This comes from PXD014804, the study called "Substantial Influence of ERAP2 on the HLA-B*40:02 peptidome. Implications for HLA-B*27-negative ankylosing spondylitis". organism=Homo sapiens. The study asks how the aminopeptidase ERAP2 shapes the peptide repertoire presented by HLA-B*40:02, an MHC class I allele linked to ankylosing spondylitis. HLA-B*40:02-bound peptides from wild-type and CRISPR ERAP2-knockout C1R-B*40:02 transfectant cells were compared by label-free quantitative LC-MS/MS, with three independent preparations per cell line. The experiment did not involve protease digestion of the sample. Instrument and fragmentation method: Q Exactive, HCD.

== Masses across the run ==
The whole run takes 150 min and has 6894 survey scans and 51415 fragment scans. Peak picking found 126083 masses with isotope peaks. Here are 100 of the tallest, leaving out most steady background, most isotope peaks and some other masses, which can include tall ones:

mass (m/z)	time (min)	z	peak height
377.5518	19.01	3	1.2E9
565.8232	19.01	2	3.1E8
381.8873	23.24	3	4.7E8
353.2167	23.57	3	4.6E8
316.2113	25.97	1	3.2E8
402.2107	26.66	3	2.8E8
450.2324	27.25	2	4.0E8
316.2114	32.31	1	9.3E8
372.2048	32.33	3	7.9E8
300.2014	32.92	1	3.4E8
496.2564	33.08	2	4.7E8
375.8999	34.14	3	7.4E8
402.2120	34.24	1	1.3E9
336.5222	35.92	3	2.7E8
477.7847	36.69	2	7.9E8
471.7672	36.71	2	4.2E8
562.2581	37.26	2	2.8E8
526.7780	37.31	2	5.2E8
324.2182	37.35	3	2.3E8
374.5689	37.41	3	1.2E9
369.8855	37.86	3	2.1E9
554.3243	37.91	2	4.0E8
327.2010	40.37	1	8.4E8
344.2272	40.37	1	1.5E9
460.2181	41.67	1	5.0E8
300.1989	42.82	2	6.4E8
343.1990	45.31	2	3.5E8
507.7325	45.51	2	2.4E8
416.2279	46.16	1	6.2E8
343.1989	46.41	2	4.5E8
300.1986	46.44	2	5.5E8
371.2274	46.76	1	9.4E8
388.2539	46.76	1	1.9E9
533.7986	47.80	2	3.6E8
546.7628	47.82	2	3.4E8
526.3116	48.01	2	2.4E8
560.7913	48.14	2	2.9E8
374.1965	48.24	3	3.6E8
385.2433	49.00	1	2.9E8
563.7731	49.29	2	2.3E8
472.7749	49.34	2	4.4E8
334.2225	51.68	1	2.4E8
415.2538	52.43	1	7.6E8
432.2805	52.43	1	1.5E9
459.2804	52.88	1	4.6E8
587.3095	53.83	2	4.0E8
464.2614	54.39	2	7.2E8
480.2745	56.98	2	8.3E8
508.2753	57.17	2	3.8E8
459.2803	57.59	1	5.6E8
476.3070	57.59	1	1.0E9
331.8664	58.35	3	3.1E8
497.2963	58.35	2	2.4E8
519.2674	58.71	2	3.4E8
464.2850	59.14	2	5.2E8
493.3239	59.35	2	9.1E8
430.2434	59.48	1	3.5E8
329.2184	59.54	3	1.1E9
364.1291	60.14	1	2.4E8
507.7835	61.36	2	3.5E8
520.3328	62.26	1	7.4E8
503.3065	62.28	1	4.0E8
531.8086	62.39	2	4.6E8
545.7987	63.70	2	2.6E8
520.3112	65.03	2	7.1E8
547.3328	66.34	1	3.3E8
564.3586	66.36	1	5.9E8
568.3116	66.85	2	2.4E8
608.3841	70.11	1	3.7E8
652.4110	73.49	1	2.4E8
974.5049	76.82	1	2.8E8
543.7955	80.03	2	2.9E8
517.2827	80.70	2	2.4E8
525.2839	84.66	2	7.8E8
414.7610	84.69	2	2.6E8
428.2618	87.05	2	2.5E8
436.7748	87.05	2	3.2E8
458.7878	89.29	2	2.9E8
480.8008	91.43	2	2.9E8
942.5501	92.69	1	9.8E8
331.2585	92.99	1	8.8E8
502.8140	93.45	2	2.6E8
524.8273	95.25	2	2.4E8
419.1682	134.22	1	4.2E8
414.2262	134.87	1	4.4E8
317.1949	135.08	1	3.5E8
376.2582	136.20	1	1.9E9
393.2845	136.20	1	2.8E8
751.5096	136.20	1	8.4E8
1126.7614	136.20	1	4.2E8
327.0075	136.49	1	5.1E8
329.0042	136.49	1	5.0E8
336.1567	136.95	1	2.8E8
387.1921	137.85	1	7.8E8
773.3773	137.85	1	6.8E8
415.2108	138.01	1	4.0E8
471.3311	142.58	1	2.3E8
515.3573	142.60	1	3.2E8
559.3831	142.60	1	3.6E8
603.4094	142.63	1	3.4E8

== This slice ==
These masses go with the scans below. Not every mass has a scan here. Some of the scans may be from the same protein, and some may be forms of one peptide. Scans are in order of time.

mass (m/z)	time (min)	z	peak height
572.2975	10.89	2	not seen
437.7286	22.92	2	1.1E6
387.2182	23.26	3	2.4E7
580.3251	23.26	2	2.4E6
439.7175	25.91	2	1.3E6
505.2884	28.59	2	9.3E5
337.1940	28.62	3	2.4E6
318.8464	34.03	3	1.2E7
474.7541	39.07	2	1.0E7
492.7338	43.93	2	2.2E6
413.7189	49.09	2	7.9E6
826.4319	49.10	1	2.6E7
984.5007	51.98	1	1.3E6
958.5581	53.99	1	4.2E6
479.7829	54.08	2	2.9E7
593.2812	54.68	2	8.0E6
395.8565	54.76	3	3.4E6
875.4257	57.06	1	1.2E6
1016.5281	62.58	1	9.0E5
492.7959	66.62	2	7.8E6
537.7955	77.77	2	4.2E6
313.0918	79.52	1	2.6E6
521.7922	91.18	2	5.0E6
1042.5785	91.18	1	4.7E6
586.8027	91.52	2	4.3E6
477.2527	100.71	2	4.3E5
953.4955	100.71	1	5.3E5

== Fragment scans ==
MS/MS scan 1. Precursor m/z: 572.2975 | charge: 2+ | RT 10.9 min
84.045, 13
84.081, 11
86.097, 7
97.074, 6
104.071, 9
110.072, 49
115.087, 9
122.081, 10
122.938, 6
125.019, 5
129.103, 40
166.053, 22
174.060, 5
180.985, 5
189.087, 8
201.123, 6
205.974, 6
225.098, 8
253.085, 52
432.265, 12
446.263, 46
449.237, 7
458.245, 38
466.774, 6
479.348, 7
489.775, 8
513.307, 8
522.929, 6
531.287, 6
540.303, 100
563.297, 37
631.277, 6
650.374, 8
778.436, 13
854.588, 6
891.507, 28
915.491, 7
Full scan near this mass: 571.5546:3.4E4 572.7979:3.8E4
Peaks accounted for: y1 at 166.053, y2 at 253.085, y5 at 631.277, y7 at 915.491, y7++ at 458.245, b4 at 513.307, b5 at 650.374, b6 at 778.436, b7 at 891.507, b7++ at 446.263, b8++ at 489.775, y2-CH4SO at 189.087, y7-H2O++ at 449.237, a2 at 201.123, precursor-CH4SO++ at 540.303, precursor-H2O++ at 563.297, imm E-H2O at 84.045, imm K-NH3 at 84.081, imm L/I at 86.097, imm H at 110.072
Interpretation: VEKRHQISM[+15.9949]
Confidence: probable

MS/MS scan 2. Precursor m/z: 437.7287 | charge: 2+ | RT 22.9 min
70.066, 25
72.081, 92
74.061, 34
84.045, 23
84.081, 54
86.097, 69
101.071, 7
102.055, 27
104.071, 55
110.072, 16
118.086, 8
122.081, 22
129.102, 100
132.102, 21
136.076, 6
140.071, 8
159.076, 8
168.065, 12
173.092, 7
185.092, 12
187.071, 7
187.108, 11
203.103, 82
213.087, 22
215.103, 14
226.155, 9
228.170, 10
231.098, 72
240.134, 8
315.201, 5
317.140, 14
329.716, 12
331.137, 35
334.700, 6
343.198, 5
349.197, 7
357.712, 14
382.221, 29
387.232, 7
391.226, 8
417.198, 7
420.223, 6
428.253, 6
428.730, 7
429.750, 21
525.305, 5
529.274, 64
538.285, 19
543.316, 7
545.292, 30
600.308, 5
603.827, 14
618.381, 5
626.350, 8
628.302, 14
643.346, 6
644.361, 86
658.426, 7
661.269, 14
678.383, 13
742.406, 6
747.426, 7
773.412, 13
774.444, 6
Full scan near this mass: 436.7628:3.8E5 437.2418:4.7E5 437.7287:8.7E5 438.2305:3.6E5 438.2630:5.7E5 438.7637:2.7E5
Peaks accounted for: y6 at 545.292, y7 at 644.361, y8 at 773.412, b2 at 231.098, y7-H2O at 626.350, b2-H2O at 213.087, a1 at 74.061, a2 at 203.103, precursor-H2O++ at 428.730, imm P at 70.066, imm V at 72.081, imm E-H2O at 84.045, imm E at 102.055
Interpretation: TEVTPVTGA
Confidence: favoured

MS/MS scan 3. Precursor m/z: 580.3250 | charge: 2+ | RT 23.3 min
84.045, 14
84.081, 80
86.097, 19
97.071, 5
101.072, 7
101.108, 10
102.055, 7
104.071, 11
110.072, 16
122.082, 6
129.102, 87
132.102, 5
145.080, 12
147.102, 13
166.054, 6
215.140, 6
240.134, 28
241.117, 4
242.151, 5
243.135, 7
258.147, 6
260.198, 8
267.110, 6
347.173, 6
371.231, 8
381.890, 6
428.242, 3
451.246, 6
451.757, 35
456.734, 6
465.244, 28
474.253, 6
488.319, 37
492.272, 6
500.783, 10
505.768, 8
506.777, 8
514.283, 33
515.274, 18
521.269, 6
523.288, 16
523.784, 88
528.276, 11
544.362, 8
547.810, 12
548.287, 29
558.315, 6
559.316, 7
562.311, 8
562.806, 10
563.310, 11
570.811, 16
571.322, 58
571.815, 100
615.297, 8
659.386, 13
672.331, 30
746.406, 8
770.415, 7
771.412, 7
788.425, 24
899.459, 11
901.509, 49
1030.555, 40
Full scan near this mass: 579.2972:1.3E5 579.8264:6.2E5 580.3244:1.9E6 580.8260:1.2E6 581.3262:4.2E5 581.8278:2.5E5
Peaks accounted for: y1 at 132.102, y4 at 488.319, y6 at 746.406, y7++ at 451.757, b2 at 258.147, b5 at 672.331, b7++ at 465.244, b2-H2O at 240.134, b2-NH3 at 241.117, b7-NH3++ at 456.734, b8-H2O++ at 505.768, a1 at 101.108, precursor-H2O++ at 571.322, precursor-NH3++ at 571.815, imm E-H2O at 84.045, imm K-NH3 at 84.081, imm L/I at 86.097, imm E at 102.055
Interpretation: KEREETRVL
Confidence: secure

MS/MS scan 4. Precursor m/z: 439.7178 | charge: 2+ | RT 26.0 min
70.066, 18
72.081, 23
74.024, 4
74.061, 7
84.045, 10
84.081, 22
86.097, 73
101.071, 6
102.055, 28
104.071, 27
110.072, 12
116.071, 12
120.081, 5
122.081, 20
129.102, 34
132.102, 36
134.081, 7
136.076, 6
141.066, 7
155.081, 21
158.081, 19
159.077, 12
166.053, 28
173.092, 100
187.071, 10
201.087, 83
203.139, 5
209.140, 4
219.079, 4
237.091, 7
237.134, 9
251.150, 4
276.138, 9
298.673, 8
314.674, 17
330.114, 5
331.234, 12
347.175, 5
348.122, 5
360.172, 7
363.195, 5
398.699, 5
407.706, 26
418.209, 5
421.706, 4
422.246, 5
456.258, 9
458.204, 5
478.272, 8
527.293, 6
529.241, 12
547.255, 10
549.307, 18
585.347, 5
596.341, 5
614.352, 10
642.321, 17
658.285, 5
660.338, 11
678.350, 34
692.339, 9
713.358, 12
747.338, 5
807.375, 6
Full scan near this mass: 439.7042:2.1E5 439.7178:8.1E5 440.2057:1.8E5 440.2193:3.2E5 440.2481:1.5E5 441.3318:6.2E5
Peaks accounted for: y1 at 132.102, y2 at 203.139, y3 at 331.234, y4 at 478.272, y5 at 549.307, y6 at 678.350, b2 at 201.087, b7 at 747.338, y6-CH4SO at 614.352, y6-H2O at 660.338, b6-H2O at 658.285, a2 at 173.092, int. AM[+15.9949] at 219.079, int. M[+15.9949]K at 276.138, int. EAM[+15.9949]-H2O at 330.114, int. AM[+15.9949]K at 347.175, int. EAM[+15.9949] at 348.122, int. AM[+15.9949]KA at 418.209, imm E-H2O at 84.045, imm K-NH3 at 84.081, imm L/I at 86.097, imm E at 102.055
Interpretation: AEEAM[+15.9949]KAL
Confidence: secure

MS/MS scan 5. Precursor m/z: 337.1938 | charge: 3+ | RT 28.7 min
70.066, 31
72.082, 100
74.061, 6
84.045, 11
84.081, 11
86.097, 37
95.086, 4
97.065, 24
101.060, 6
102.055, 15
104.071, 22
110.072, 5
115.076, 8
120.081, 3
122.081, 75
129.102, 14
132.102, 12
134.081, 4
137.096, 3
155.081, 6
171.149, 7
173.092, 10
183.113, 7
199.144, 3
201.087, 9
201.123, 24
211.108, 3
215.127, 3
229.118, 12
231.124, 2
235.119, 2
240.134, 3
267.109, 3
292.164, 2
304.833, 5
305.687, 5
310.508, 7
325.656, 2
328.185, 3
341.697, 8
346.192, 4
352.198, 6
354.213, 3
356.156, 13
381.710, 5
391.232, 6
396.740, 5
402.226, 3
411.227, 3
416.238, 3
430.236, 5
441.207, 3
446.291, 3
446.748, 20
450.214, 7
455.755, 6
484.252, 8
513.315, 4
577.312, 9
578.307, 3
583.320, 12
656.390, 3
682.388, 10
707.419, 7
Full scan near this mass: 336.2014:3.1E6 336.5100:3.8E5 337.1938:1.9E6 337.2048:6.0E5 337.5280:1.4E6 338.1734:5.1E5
Peaks accounted for: y3 at 356.156, y4 at 484.252, y5 at 583.320, y5++ at 292.164, y6 at 682.388, y6++ at 341.697, y7++ at 391.232, y8++ at 455.755, b2 at 229.118, b3 at 328.185, y2-H2O at 201.087, y8-H2O++ at 446.748, b2-H2O at 211.108, a2 at 201.123, imm V at 72.082, imm E-H2O at 84.045, imm K-NH3 at 84.081, imm E at 102.055, imm H at 110.072
Interpretation: VEVVVKHEA
Confidence: secure

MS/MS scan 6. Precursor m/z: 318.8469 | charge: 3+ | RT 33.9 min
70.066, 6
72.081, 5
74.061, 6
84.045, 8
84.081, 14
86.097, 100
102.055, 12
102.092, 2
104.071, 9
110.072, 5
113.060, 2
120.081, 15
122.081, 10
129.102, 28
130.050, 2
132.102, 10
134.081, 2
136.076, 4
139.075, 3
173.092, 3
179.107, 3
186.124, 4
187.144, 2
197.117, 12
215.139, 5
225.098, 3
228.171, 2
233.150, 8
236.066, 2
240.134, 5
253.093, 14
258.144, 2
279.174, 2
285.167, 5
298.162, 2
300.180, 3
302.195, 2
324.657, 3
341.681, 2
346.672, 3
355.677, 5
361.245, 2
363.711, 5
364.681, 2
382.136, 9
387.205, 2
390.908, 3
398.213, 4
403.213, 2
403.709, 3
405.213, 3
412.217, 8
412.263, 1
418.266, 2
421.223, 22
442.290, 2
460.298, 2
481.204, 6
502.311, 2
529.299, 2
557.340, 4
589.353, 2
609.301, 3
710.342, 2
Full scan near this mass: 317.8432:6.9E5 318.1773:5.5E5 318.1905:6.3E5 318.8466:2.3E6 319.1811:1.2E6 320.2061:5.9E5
Peaks accounted for: y1 at 132.102, b2 at 258.144, b5++ at 298.162, b6 at 710.342, b6++ at 355.677, b7++ at 412.217, b2-H2O at 240.134, b6-H2O++ at 346.672, b7-H2O++ at 403.213, b7-NH3++ at 403.709, imm V at 72.081, imm T at 74.061, imm E-H2O at 84.045, imm K-NH3 at 84.081, imm L/I at 86.097, imm E at 102.055, imm H at 110.072
Interpretation: KEVTHDLL
Confidence: favoured
Not ruled out: LDHEVKTL, outside chance

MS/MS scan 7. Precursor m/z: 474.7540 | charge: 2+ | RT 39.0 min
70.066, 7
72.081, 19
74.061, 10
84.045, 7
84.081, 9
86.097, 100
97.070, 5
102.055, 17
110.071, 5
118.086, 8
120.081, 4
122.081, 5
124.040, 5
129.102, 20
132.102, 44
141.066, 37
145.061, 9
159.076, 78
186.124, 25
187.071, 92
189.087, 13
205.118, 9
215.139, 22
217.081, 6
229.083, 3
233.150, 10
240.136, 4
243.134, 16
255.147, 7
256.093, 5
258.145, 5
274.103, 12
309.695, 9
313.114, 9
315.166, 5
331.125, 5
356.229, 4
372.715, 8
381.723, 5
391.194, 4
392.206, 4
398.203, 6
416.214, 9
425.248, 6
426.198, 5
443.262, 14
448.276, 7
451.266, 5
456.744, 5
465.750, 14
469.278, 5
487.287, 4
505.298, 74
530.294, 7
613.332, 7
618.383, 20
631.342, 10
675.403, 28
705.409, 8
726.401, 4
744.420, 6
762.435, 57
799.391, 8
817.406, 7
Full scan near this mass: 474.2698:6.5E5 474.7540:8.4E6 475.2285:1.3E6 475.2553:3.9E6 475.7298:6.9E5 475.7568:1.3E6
Peaks accounted for: y1 at 132.102, y2 at 233.150, y4 at 448.276, y5 at 505.298, y6 at 618.383, y6++ at 309.695, y7 at 675.403, y8 at 762.435, y8++ at 381.723, b2 at 187.071, b3 at 274.103, b4 at 331.125, b7++ at 315.166, b9 at 817.406, y2-H2O at 215.139, y5-H2O at 487.287, y8-H2O at 744.420, y8-H2O++ at 372.715, b3-H2O at 256.093, b4-H2O at 313.114, b5-H2O at 426.198, b9-H2O at 799.391, a2 at 159.076, precursor-H2O++ at 465.750, int. SG at 145.061, int. GK at 186.124, int. ST at 189.087, int. ES at 217.081, int. SGL-H2O at 240.136, int. SGL at 258.145, int. GLGK at 356.229, imm T at 74.061, imm E-H2O at 84.045, imm K-NH3 at 84.081, imm L/I at 86.097, imm E at 102.055
Interpretation: GESGLGKSTL
Confidence: secure

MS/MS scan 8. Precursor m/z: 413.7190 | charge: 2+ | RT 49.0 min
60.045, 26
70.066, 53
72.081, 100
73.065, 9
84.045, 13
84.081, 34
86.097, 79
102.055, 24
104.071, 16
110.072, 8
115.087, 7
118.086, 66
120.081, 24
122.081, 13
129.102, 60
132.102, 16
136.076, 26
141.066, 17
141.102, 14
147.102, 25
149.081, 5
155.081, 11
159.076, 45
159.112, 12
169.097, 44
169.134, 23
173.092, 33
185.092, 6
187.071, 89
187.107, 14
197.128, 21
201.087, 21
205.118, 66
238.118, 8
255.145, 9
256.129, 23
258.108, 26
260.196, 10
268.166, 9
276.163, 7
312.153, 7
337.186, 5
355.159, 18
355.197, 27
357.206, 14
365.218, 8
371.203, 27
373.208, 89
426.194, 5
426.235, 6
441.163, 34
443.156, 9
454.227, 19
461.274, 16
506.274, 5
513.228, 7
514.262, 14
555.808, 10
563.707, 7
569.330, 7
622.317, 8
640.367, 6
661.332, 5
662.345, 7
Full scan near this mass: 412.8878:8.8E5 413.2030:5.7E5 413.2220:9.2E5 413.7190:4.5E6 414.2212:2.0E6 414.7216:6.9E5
Peaks accounted for: y1 at 118.086, y2 at 205.118, y4 at 373.208, y6 at 569.330, y7 at 640.367, b2 at 187.071, b3 at 258.108, b4 at 355.159, b5 at 454.227, b7 at 622.317, y2-H2O at 187.107, y4-H2O at 355.197, a2 at 159.076, a5 at 426.235, int. AP-CO at 141.102, int. AP at 169.097, int. PV-CO at 169.134, int. EA-CO at 173.092, int. PV at 197.128, int. EA at 201.087, int. PAS-H2O at 238.118, int. PAS at 256.129, int. APV at 268.166, int. APVP at 365.218, imm S at 60.045, imm P at 70.066, imm V at 72.081, imm E-H2O at 84.045, imm E at 102.055
Interpretation: GEAPVPASV
Confidence: secure

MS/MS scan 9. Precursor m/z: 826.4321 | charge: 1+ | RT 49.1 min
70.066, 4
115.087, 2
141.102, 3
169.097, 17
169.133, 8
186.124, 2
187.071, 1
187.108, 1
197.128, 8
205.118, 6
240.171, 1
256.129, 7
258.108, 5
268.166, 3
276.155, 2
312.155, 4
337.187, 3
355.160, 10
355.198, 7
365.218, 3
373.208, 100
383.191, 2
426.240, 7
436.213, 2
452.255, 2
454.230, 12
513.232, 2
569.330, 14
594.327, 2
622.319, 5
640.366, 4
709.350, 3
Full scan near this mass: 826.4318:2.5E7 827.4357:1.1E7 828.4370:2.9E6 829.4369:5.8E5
The same neutral mass as scan 8, in a different charge state and at about the same time. Recurring here: scan 8's b3, b4, b5, b7, y2, y4, y6 and y7.
Peaks accounted for: y2 at 205.118, y3 at 276.155, y4 at 373.208, y6 at 569.330, y7 at 640.366, b2 at 187.071, b3 at 258.108, b4 at 355.160, b5 at 454.230, b7 at 622.319, b8 at 709.350, y2-H2O at 187.108, y4-H2O at 355.198, a7 at 594.327, int. AP-CO at 141.102, int. AP at 169.097, int. PV-CO at 169.133, int. PV at 197.128, int. PAS at 256.129, int. APV at 268.166, int. APVP at 365.218, imm P at 70.066
Interpretation: GEAPVPASV
Confidence: secure

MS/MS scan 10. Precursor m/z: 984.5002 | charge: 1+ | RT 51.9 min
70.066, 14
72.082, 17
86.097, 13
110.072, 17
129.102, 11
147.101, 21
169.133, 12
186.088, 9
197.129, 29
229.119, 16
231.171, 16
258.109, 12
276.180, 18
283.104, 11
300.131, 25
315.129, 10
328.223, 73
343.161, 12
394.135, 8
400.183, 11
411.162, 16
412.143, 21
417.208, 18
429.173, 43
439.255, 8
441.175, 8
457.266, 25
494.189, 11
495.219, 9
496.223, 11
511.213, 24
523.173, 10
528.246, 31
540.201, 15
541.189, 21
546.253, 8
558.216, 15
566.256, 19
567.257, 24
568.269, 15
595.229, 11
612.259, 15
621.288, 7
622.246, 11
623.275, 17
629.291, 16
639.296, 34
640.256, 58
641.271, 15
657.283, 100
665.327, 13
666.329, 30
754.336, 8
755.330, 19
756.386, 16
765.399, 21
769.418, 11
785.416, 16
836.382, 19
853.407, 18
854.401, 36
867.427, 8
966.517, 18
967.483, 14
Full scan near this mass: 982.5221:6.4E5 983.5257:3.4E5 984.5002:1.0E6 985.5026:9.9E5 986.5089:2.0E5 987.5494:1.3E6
Peaks accounted for: y2 at 231.171, y3 at 328.223, y4 at 457.266, y7 at 756.386, b2 at 229.119, b3 at 343.161, b4 at 400.183, b5 at 528.246, b6 at 657.283, b7 at 754.336, b8 at 853.407, y4-H2O at 439.255, y8-H2O at 867.427, b5-NH3 at 511.213, b6-NH3 at 640.256, b8-NH3 at 836.382, a6 at 629.291, int. PV-CO at 169.133, int. GQ at 186.088, int. PV at 197.129, int. QE at 258.109, int. NGQ at 300.131, int. GQE at 315.129, int. ENGQ at 429.173, imm P at 70.066, imm V at 72.082, imm L/I at 86.097
Interpretation: VENGQEPVI
Confidence: secure

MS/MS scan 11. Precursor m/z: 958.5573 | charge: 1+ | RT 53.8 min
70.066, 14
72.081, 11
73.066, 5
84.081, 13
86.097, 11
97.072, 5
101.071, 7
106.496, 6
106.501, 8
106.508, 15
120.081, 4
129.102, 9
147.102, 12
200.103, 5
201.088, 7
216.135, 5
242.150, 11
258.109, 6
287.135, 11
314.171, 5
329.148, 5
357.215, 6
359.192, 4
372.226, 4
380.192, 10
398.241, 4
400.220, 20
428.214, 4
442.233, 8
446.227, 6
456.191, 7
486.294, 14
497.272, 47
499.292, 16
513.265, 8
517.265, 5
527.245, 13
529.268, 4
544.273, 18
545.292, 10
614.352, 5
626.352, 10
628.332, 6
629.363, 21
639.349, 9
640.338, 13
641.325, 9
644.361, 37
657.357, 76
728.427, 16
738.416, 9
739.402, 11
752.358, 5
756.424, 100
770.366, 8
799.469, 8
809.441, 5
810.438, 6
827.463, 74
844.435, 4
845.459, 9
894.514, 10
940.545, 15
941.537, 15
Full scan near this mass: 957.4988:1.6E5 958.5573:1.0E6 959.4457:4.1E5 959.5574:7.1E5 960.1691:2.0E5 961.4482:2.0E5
Peaks accounted for: b3 at 359.192, b5 at 544.273, b6 at 657.357, b7 at 756.424, b8 at 827.463, b5-NH3 at 527.245, b6-H2O at 639.349, b7-H2O at 738.416, b7-NH3 at 739.402, b8-NH3 at 810.438, a6 at 629.363, a7 at 728.427, a8 at 799.469, precursor-H2O at 940.545, precursor-NH3 at 941.537, int. QI at 242.150, int. TGQ at 287.135, int. GQIV at 398.241, int. TGQI at 400.220, imm V at 72.081, imm K-NH3 at 84.081, imm L/I at 86.097, imm Q at 101.071
Interpretation: KETGQIVAI
Confidence: secure

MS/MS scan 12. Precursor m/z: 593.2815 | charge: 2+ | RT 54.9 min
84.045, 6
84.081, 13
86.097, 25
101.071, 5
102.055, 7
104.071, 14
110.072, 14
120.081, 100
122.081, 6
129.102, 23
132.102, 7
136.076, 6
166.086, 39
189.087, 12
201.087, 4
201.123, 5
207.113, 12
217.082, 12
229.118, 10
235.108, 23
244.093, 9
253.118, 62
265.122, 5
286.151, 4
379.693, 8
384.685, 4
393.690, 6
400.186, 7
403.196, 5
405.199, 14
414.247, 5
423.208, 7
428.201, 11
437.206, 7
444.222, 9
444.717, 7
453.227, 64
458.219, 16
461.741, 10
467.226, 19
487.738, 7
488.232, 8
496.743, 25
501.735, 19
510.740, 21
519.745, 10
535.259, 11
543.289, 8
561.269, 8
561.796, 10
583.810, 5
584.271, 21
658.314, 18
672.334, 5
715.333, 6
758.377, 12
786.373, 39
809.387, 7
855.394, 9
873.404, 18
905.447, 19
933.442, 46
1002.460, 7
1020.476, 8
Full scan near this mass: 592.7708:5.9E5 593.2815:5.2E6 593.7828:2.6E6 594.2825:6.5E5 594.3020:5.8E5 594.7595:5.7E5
Peaks accounted for: y1 at 166.086, y2 at 253.118, y3 at 400.186, b2 at 286.151, b3 at 414.247, b4 at 543.289, b5 at 658.314, b6 at 715.333, b7 at 786.373, b7++ at 393.690, b8 at 933.442, b8++ at 467.226, b9 at 1020.476, b9++ at 510.740, y2-H2O at 235.108, b7-H2O++ at 384.685, b8-H2O++ at 458.219, b9-H2O at 1002.460, b9-H2O++ at 501.735, a7 at 758.377, a8 at 905.447, precursor-H2O++ at 584.271, int. DGA at 244.093, imm E-H2O at 84.045, imm K-NH3 at 84.081, imm E at 102.055, imm F at 120.081
Interpretation: REKEDGAFSF
Confidence: secure

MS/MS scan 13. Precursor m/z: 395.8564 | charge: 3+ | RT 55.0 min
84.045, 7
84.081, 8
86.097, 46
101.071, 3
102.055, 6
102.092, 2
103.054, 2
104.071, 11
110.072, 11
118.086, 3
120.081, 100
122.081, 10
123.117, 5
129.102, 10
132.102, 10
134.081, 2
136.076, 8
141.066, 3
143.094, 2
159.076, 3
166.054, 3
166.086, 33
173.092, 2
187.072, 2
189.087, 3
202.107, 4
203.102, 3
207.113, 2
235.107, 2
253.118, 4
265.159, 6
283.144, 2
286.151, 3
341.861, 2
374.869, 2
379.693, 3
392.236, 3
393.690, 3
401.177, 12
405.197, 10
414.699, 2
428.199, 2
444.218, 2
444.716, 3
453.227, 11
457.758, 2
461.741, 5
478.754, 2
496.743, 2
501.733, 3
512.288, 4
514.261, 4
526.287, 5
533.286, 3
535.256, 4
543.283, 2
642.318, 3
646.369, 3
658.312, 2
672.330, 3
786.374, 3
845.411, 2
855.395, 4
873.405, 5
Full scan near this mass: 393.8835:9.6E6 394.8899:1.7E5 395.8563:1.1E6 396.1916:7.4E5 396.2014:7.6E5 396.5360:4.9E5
Same neutral mass as scan 12, in a different charge state and at about the same time. Shared peaks include that scan's b2, b4, b5, b7, b7++, y1 and y2.
Peaks accounted for: y1 at 166.086, y2 at 253.118, b2 at 286.151, b4 at 543.283, b5 at 658.312, b7 at 786.374, b7++ at 393.690, y2-H2O at 235.107, b9-H2O++ at 501.733, imm E-H2O at 84.045, imm K-NH3 at 84.081, imm E at 102.055, imm F at 120.081
Interpretation: REKEDGAFSF
Confidence: secure

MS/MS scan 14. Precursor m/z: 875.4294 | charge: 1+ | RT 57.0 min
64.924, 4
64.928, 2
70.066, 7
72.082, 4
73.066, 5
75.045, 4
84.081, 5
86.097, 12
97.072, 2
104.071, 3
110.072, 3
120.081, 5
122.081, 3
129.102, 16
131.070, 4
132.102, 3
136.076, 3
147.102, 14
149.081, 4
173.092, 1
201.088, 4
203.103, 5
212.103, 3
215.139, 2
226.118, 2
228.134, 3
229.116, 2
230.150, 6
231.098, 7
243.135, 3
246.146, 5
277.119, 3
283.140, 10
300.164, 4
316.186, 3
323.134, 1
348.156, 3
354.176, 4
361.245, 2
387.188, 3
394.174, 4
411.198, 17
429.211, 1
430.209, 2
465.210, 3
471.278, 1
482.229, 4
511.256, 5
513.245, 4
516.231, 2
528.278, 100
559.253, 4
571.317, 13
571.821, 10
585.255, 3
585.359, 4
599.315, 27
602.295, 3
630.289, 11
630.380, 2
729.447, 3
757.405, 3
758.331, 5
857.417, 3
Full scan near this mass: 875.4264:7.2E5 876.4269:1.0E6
Peaks accounted for: y2 at 246.146, y6 at 528.278, y7 at 599.315, b2 at 277.119, b3 at 348.156, b6 at 559.253, b7 at 630.289, y2-H2O at 228.134, y6-NH3 at 511.256, a7 at 602.295, precursor-H2O at 857.417, int. EA-CO at 173.092, int. EA at 201.088, int. PGG at 212.103, int. APG at 226.118, int. APGG at 283.140, int. PGGAQ at 411.198, imm P at 70.066, imm V at 72.082, imm F at 120.081
Interpretation: FEAPGGAQV
Confidence: probable

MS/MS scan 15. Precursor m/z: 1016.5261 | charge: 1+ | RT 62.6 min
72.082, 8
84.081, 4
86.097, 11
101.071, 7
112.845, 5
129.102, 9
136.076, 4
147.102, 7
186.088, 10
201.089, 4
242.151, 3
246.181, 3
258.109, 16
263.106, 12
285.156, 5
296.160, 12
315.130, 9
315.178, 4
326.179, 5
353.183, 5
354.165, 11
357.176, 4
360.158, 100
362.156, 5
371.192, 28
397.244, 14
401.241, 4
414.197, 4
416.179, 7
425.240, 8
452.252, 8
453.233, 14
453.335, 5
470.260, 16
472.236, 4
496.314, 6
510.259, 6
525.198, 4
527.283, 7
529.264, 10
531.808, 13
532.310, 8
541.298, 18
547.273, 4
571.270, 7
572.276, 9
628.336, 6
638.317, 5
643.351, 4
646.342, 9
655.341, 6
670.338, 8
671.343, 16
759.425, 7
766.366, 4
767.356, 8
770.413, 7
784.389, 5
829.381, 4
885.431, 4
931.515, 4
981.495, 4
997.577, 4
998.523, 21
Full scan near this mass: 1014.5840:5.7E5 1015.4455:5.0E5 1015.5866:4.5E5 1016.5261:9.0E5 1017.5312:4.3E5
Peaks accounted for: y5 at 547.273, y6 at 646.342, y7 at 759.425, b2 at 258.109, b3 at 371.192, b4 at 470.260, b5 at 527.283, b6 at 655.341, b7 at 784.389, b8 at 885.431, y4-H2O at 472.236, y5-H2O at 529.264, y6-H2O at 628.336, b4-H2O at 452.252, b4-NH3 at 453.233, b5-NH3 at 510.259, b6-NH3 at 638.317, b7-H2O at 766.366, b7-NH3 at 767.356, a1 at 101.071, precursor-H2O at 998.523, int. VGQ at 285.156, int. GQE at 315.130, int. VGQE at 414.197, int. GQET at 416.179, imm V at 72.082, imm L/I at 86.097
Interpretation: QELVGQETL
Confidence: secure

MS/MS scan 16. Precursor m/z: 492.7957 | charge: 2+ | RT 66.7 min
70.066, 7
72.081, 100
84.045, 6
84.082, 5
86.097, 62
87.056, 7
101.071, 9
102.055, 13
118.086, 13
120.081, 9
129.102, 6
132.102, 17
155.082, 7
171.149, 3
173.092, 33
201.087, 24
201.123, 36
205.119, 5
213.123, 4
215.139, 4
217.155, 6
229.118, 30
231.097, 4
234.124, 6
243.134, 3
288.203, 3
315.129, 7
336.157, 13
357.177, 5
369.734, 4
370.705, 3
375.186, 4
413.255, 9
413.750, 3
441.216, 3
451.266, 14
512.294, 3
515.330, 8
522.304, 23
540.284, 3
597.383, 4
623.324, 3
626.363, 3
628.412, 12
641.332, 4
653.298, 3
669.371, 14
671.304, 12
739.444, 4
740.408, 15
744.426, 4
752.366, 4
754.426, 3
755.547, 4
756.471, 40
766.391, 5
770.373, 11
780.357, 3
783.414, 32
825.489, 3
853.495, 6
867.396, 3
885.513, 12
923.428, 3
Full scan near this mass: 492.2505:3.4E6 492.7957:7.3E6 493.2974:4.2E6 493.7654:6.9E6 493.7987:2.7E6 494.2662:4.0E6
Peaks accounted for: y1 at 132.102, y4 at 515.330, y5 at 628.412, y6 at 756.471, y7 at 885.513, b2 at 229.118, b3 at 357.177, b5 at 626.363, b6 at 740.408, b6++ at 370.705, b7 at 853.495, y6-NH3 at 739.444, a2 at 201.123, a7 at 825.489, int. QIRN at 512.294, imm V at 72.081, imm E-H2O at 84.045, imm L/I at 86.097, imm N at 87.056, imm Q at 101.071, imm E at 102.055
Interpretation: VEQIRNIL
Confidence: secure

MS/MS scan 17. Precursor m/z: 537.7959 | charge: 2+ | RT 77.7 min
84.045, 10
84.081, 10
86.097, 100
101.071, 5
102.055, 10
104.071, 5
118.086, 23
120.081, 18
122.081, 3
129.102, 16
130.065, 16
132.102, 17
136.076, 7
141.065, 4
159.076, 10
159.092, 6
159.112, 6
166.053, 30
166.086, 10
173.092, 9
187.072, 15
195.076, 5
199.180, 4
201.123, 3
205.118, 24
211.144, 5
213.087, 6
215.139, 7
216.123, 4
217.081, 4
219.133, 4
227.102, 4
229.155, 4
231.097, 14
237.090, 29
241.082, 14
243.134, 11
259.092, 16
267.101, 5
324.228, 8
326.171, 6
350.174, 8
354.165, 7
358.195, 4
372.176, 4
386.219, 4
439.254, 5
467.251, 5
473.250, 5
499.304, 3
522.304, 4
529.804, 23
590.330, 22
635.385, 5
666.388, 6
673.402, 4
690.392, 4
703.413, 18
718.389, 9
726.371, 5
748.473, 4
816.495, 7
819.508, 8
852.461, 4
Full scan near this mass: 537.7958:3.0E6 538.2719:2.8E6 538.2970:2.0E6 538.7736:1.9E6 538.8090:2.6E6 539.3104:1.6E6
Peaks accounted for: y1 at 118.086, y2 at 205.118, y5 at 590.330, y6 at 703.413, y7 at 816.495, b2 at 259.092, b3 at 372.176, b2-H2O at 241.082, b3-H2O at 354.165, b4-H2O at 467.251, b6-H2O at 666.388, b7-H2O at 852.461, a1 at 102.055, a2 at 231.097, int. EI-CO at 215.139, int. EI at 243.134, int. KAW at 386.219, int. KAWS at 473.250, int. IKAW at 499.304, imm E-H2O at 84.045, imm K-NH3 at 84.081, imm L/I at 86.097, imm W at 159.092
Interpretation: EEIIKAWSV
Confidence: secure

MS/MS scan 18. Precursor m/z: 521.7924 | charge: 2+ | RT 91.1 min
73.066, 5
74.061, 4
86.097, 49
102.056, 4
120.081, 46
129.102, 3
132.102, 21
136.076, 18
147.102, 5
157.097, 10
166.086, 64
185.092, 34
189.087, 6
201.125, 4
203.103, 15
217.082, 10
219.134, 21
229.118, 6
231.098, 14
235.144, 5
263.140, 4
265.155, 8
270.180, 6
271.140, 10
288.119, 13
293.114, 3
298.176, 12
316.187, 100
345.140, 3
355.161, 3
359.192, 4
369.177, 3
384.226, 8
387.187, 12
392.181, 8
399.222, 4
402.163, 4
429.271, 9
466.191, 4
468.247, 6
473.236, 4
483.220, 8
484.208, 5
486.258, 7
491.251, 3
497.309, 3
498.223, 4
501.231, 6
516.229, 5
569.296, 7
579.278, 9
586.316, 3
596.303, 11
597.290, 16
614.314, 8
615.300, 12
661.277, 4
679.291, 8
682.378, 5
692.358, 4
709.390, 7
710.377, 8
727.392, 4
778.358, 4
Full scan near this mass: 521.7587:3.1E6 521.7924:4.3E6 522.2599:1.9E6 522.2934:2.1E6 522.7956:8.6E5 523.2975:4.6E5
Peaks accounted for: y1 at 132.102, y2 at 219.134, y3 at 316.187, y4 at 429.271, b2 at 231.098, b3 at 345.140, b4 at 402.163, b5 at 501.231, b6 at 614.314, b7 at 727.392, y2-H2O at 201.125, y3-H2O at 298.176, b5-H2O at 483.220, b5-NH3 at 484.208, b6-H2O at 596.303, b6-NH3 at 597.290, b7-H2O at 709.390, b7-NH3 at 710.377, a1 at 74.061, a2 at 203.103, a5 at 473.236, a6 at 586.316, int. GV-CO at 129.102, int. GV at 157.097, int. PS at 185.092, int. GVL at 270.180, int. NGV at 271.140, int. NGVL at 384.226, imm L/I at 86.097, imm E at 102.056
Interpretation: TENGVLLPSL
Confidence: secure

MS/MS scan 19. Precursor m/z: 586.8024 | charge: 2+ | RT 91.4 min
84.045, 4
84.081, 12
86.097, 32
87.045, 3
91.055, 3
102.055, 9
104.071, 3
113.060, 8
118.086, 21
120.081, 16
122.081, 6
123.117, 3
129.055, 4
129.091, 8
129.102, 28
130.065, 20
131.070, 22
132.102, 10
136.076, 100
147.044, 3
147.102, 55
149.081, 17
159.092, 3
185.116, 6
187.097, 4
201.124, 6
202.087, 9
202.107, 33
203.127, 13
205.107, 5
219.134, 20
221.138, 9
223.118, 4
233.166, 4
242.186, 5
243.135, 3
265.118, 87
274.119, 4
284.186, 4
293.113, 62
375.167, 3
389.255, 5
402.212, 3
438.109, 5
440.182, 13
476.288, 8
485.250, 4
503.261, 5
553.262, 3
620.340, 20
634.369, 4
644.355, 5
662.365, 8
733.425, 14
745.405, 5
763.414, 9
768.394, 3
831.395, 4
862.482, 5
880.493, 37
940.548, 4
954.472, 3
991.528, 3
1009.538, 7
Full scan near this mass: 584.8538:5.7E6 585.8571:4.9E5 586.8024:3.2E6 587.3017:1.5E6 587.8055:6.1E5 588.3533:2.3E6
Peaks accounted for: y1 at 118.086, y2 at 219.134, y5 at 620.340, y6 at 733.425, y7 at 880.493, y8 at 1009.538, b2 at 293.113, b3 at 440.182, b4 at 553.262, b6 at 768.394, b7 at 954.472, y2-H2O at 201.124, y7-H2O at 862.482, y8-H2O at 991.528, a2 at 265.118, int. LK at 242.186, int. SW at 274.119, int. SWT at 375.167, int. FLK at 389.255, int. KSW at 402.212, int. FLKS at 476.288, int. KSWT at 503.261, imm E-H2O at 84.045, imm K-NH3 at 84.081, imm L/I at 86.097, imm E at 102.055, imm F at 120.081, imm Y at 136.076, imm W at 159.092
Interpretation: YEFLKSWTV
Confidence: secure

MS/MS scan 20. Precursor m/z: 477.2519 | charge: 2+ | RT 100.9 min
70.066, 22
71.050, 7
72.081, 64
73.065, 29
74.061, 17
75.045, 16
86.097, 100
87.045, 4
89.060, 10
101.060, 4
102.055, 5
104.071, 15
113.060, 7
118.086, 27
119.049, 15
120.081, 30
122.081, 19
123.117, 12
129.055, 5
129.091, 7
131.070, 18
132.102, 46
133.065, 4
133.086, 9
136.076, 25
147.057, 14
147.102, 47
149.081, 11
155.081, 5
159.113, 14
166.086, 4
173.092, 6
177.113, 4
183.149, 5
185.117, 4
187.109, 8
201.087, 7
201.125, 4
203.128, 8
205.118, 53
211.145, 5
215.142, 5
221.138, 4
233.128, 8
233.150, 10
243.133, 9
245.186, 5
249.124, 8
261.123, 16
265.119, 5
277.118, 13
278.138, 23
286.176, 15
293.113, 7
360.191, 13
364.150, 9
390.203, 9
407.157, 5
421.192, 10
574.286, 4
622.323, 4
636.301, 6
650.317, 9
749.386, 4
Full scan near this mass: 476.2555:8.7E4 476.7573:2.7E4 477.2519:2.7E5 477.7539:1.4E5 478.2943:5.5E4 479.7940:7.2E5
Peaks accounted for: y1 at 118.086, y2 at 205.118, b2 at 277.118, b3 at 390.203, b5 at 650.317, b6 at 749.386, y2-H2O at 187.109, y3-H2O at 286.176, a2 at 249.124, a5 at 622.323, int. LP-CO at 183.149, int. LP at 211.145, int. PY-CO at 233.128, int. EL at 243.133, int. PY at 261.123, int. PYV at 360.191, imm P at 70.066, imm V at 72.081, imm L/I at 86.097, imm E at 102.055, imm F at 120.081, imm Y at 136.076
Interpretation: FELPYVSV
Confidence: secure

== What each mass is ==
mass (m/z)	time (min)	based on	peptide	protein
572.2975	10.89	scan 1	VEKRHQISM[+15.9949]	DENND2D
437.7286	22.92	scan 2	TEVTPVTGA (uncertain)	ADAR, if the peptide is right
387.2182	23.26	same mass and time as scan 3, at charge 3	KEREETRVL	MTR
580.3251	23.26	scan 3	KEREETRVL	MTR
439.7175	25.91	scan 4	AEEAM[+15.9949]KAL	ADAR
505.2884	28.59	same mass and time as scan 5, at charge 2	VEVVVKHEA	TNKS2
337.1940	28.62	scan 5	VEVVVKHEA	TNKS2
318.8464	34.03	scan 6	KEVTHDLL (uncertain)	SEPTIN1, if the peptide is right
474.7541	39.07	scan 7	GESGLGKSTL	SEPTIN1 (or a close relative)
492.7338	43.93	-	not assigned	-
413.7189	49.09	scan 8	GEAPVPASV	SF1
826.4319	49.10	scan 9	GEAPVPASV	SF1
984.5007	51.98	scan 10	VENGQEPVI	ADAR
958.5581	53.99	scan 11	KETGQIVAI	STK4
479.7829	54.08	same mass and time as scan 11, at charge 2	KETGQIVAI	STK4
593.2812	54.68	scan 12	REKEDGAFSF	SNX17
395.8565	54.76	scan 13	REKEDGAFSF	SNX17
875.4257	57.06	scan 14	FEAPGGAQV	RFX2
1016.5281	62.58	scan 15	QELVGQETL	NELFB
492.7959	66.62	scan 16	VEQIRNIL	SF1
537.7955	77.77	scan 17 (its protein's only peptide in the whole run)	EEIIKAWSV	KYAT3 (rests on one peptide)
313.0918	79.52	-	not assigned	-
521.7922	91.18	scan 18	TENGVLLPSL	NELFB
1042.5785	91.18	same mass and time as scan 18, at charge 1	TENGVLLPSL	NELFB
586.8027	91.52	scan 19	YEFLKSWTV	STK4
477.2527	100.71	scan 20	FELPYVSV	SNX17
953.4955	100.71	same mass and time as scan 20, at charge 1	FELPYVSV	SNX17

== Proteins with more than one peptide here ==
- Scans 4 and 10: 2 peptides of Double-stranded RNA-specific adenosine deaminase (ADAR, P55265). These scans cover residues 409-417 and 673-680 of its 1226 residues. Scan 2 may belong here too.
- Scans 8, 9 and 16: 2 peptides of Splicing factor 1 (SF1, Q15637). These scans cover residues 219-226 and 321-329 of its 639 residues.
- Scans 11 and 19: 2 peptides of Serine/threonine-protein kinase 4 (STK4, Q13043). These scans cover residues 50-58 and 433-441 of its 487 residues.
- Scans 12, 13 and 20: 2 peptides of Sorting nexin-17 (SNX17, Q15036). These scans cover residues 166-175 and 182-189 of its 470 residues.
- Scans 15 and 18: 2 peptides of Negative elongation factor B (NELFB, Q8WX92). These scans cover residues 35-44 and 323-331 of its 580 residues.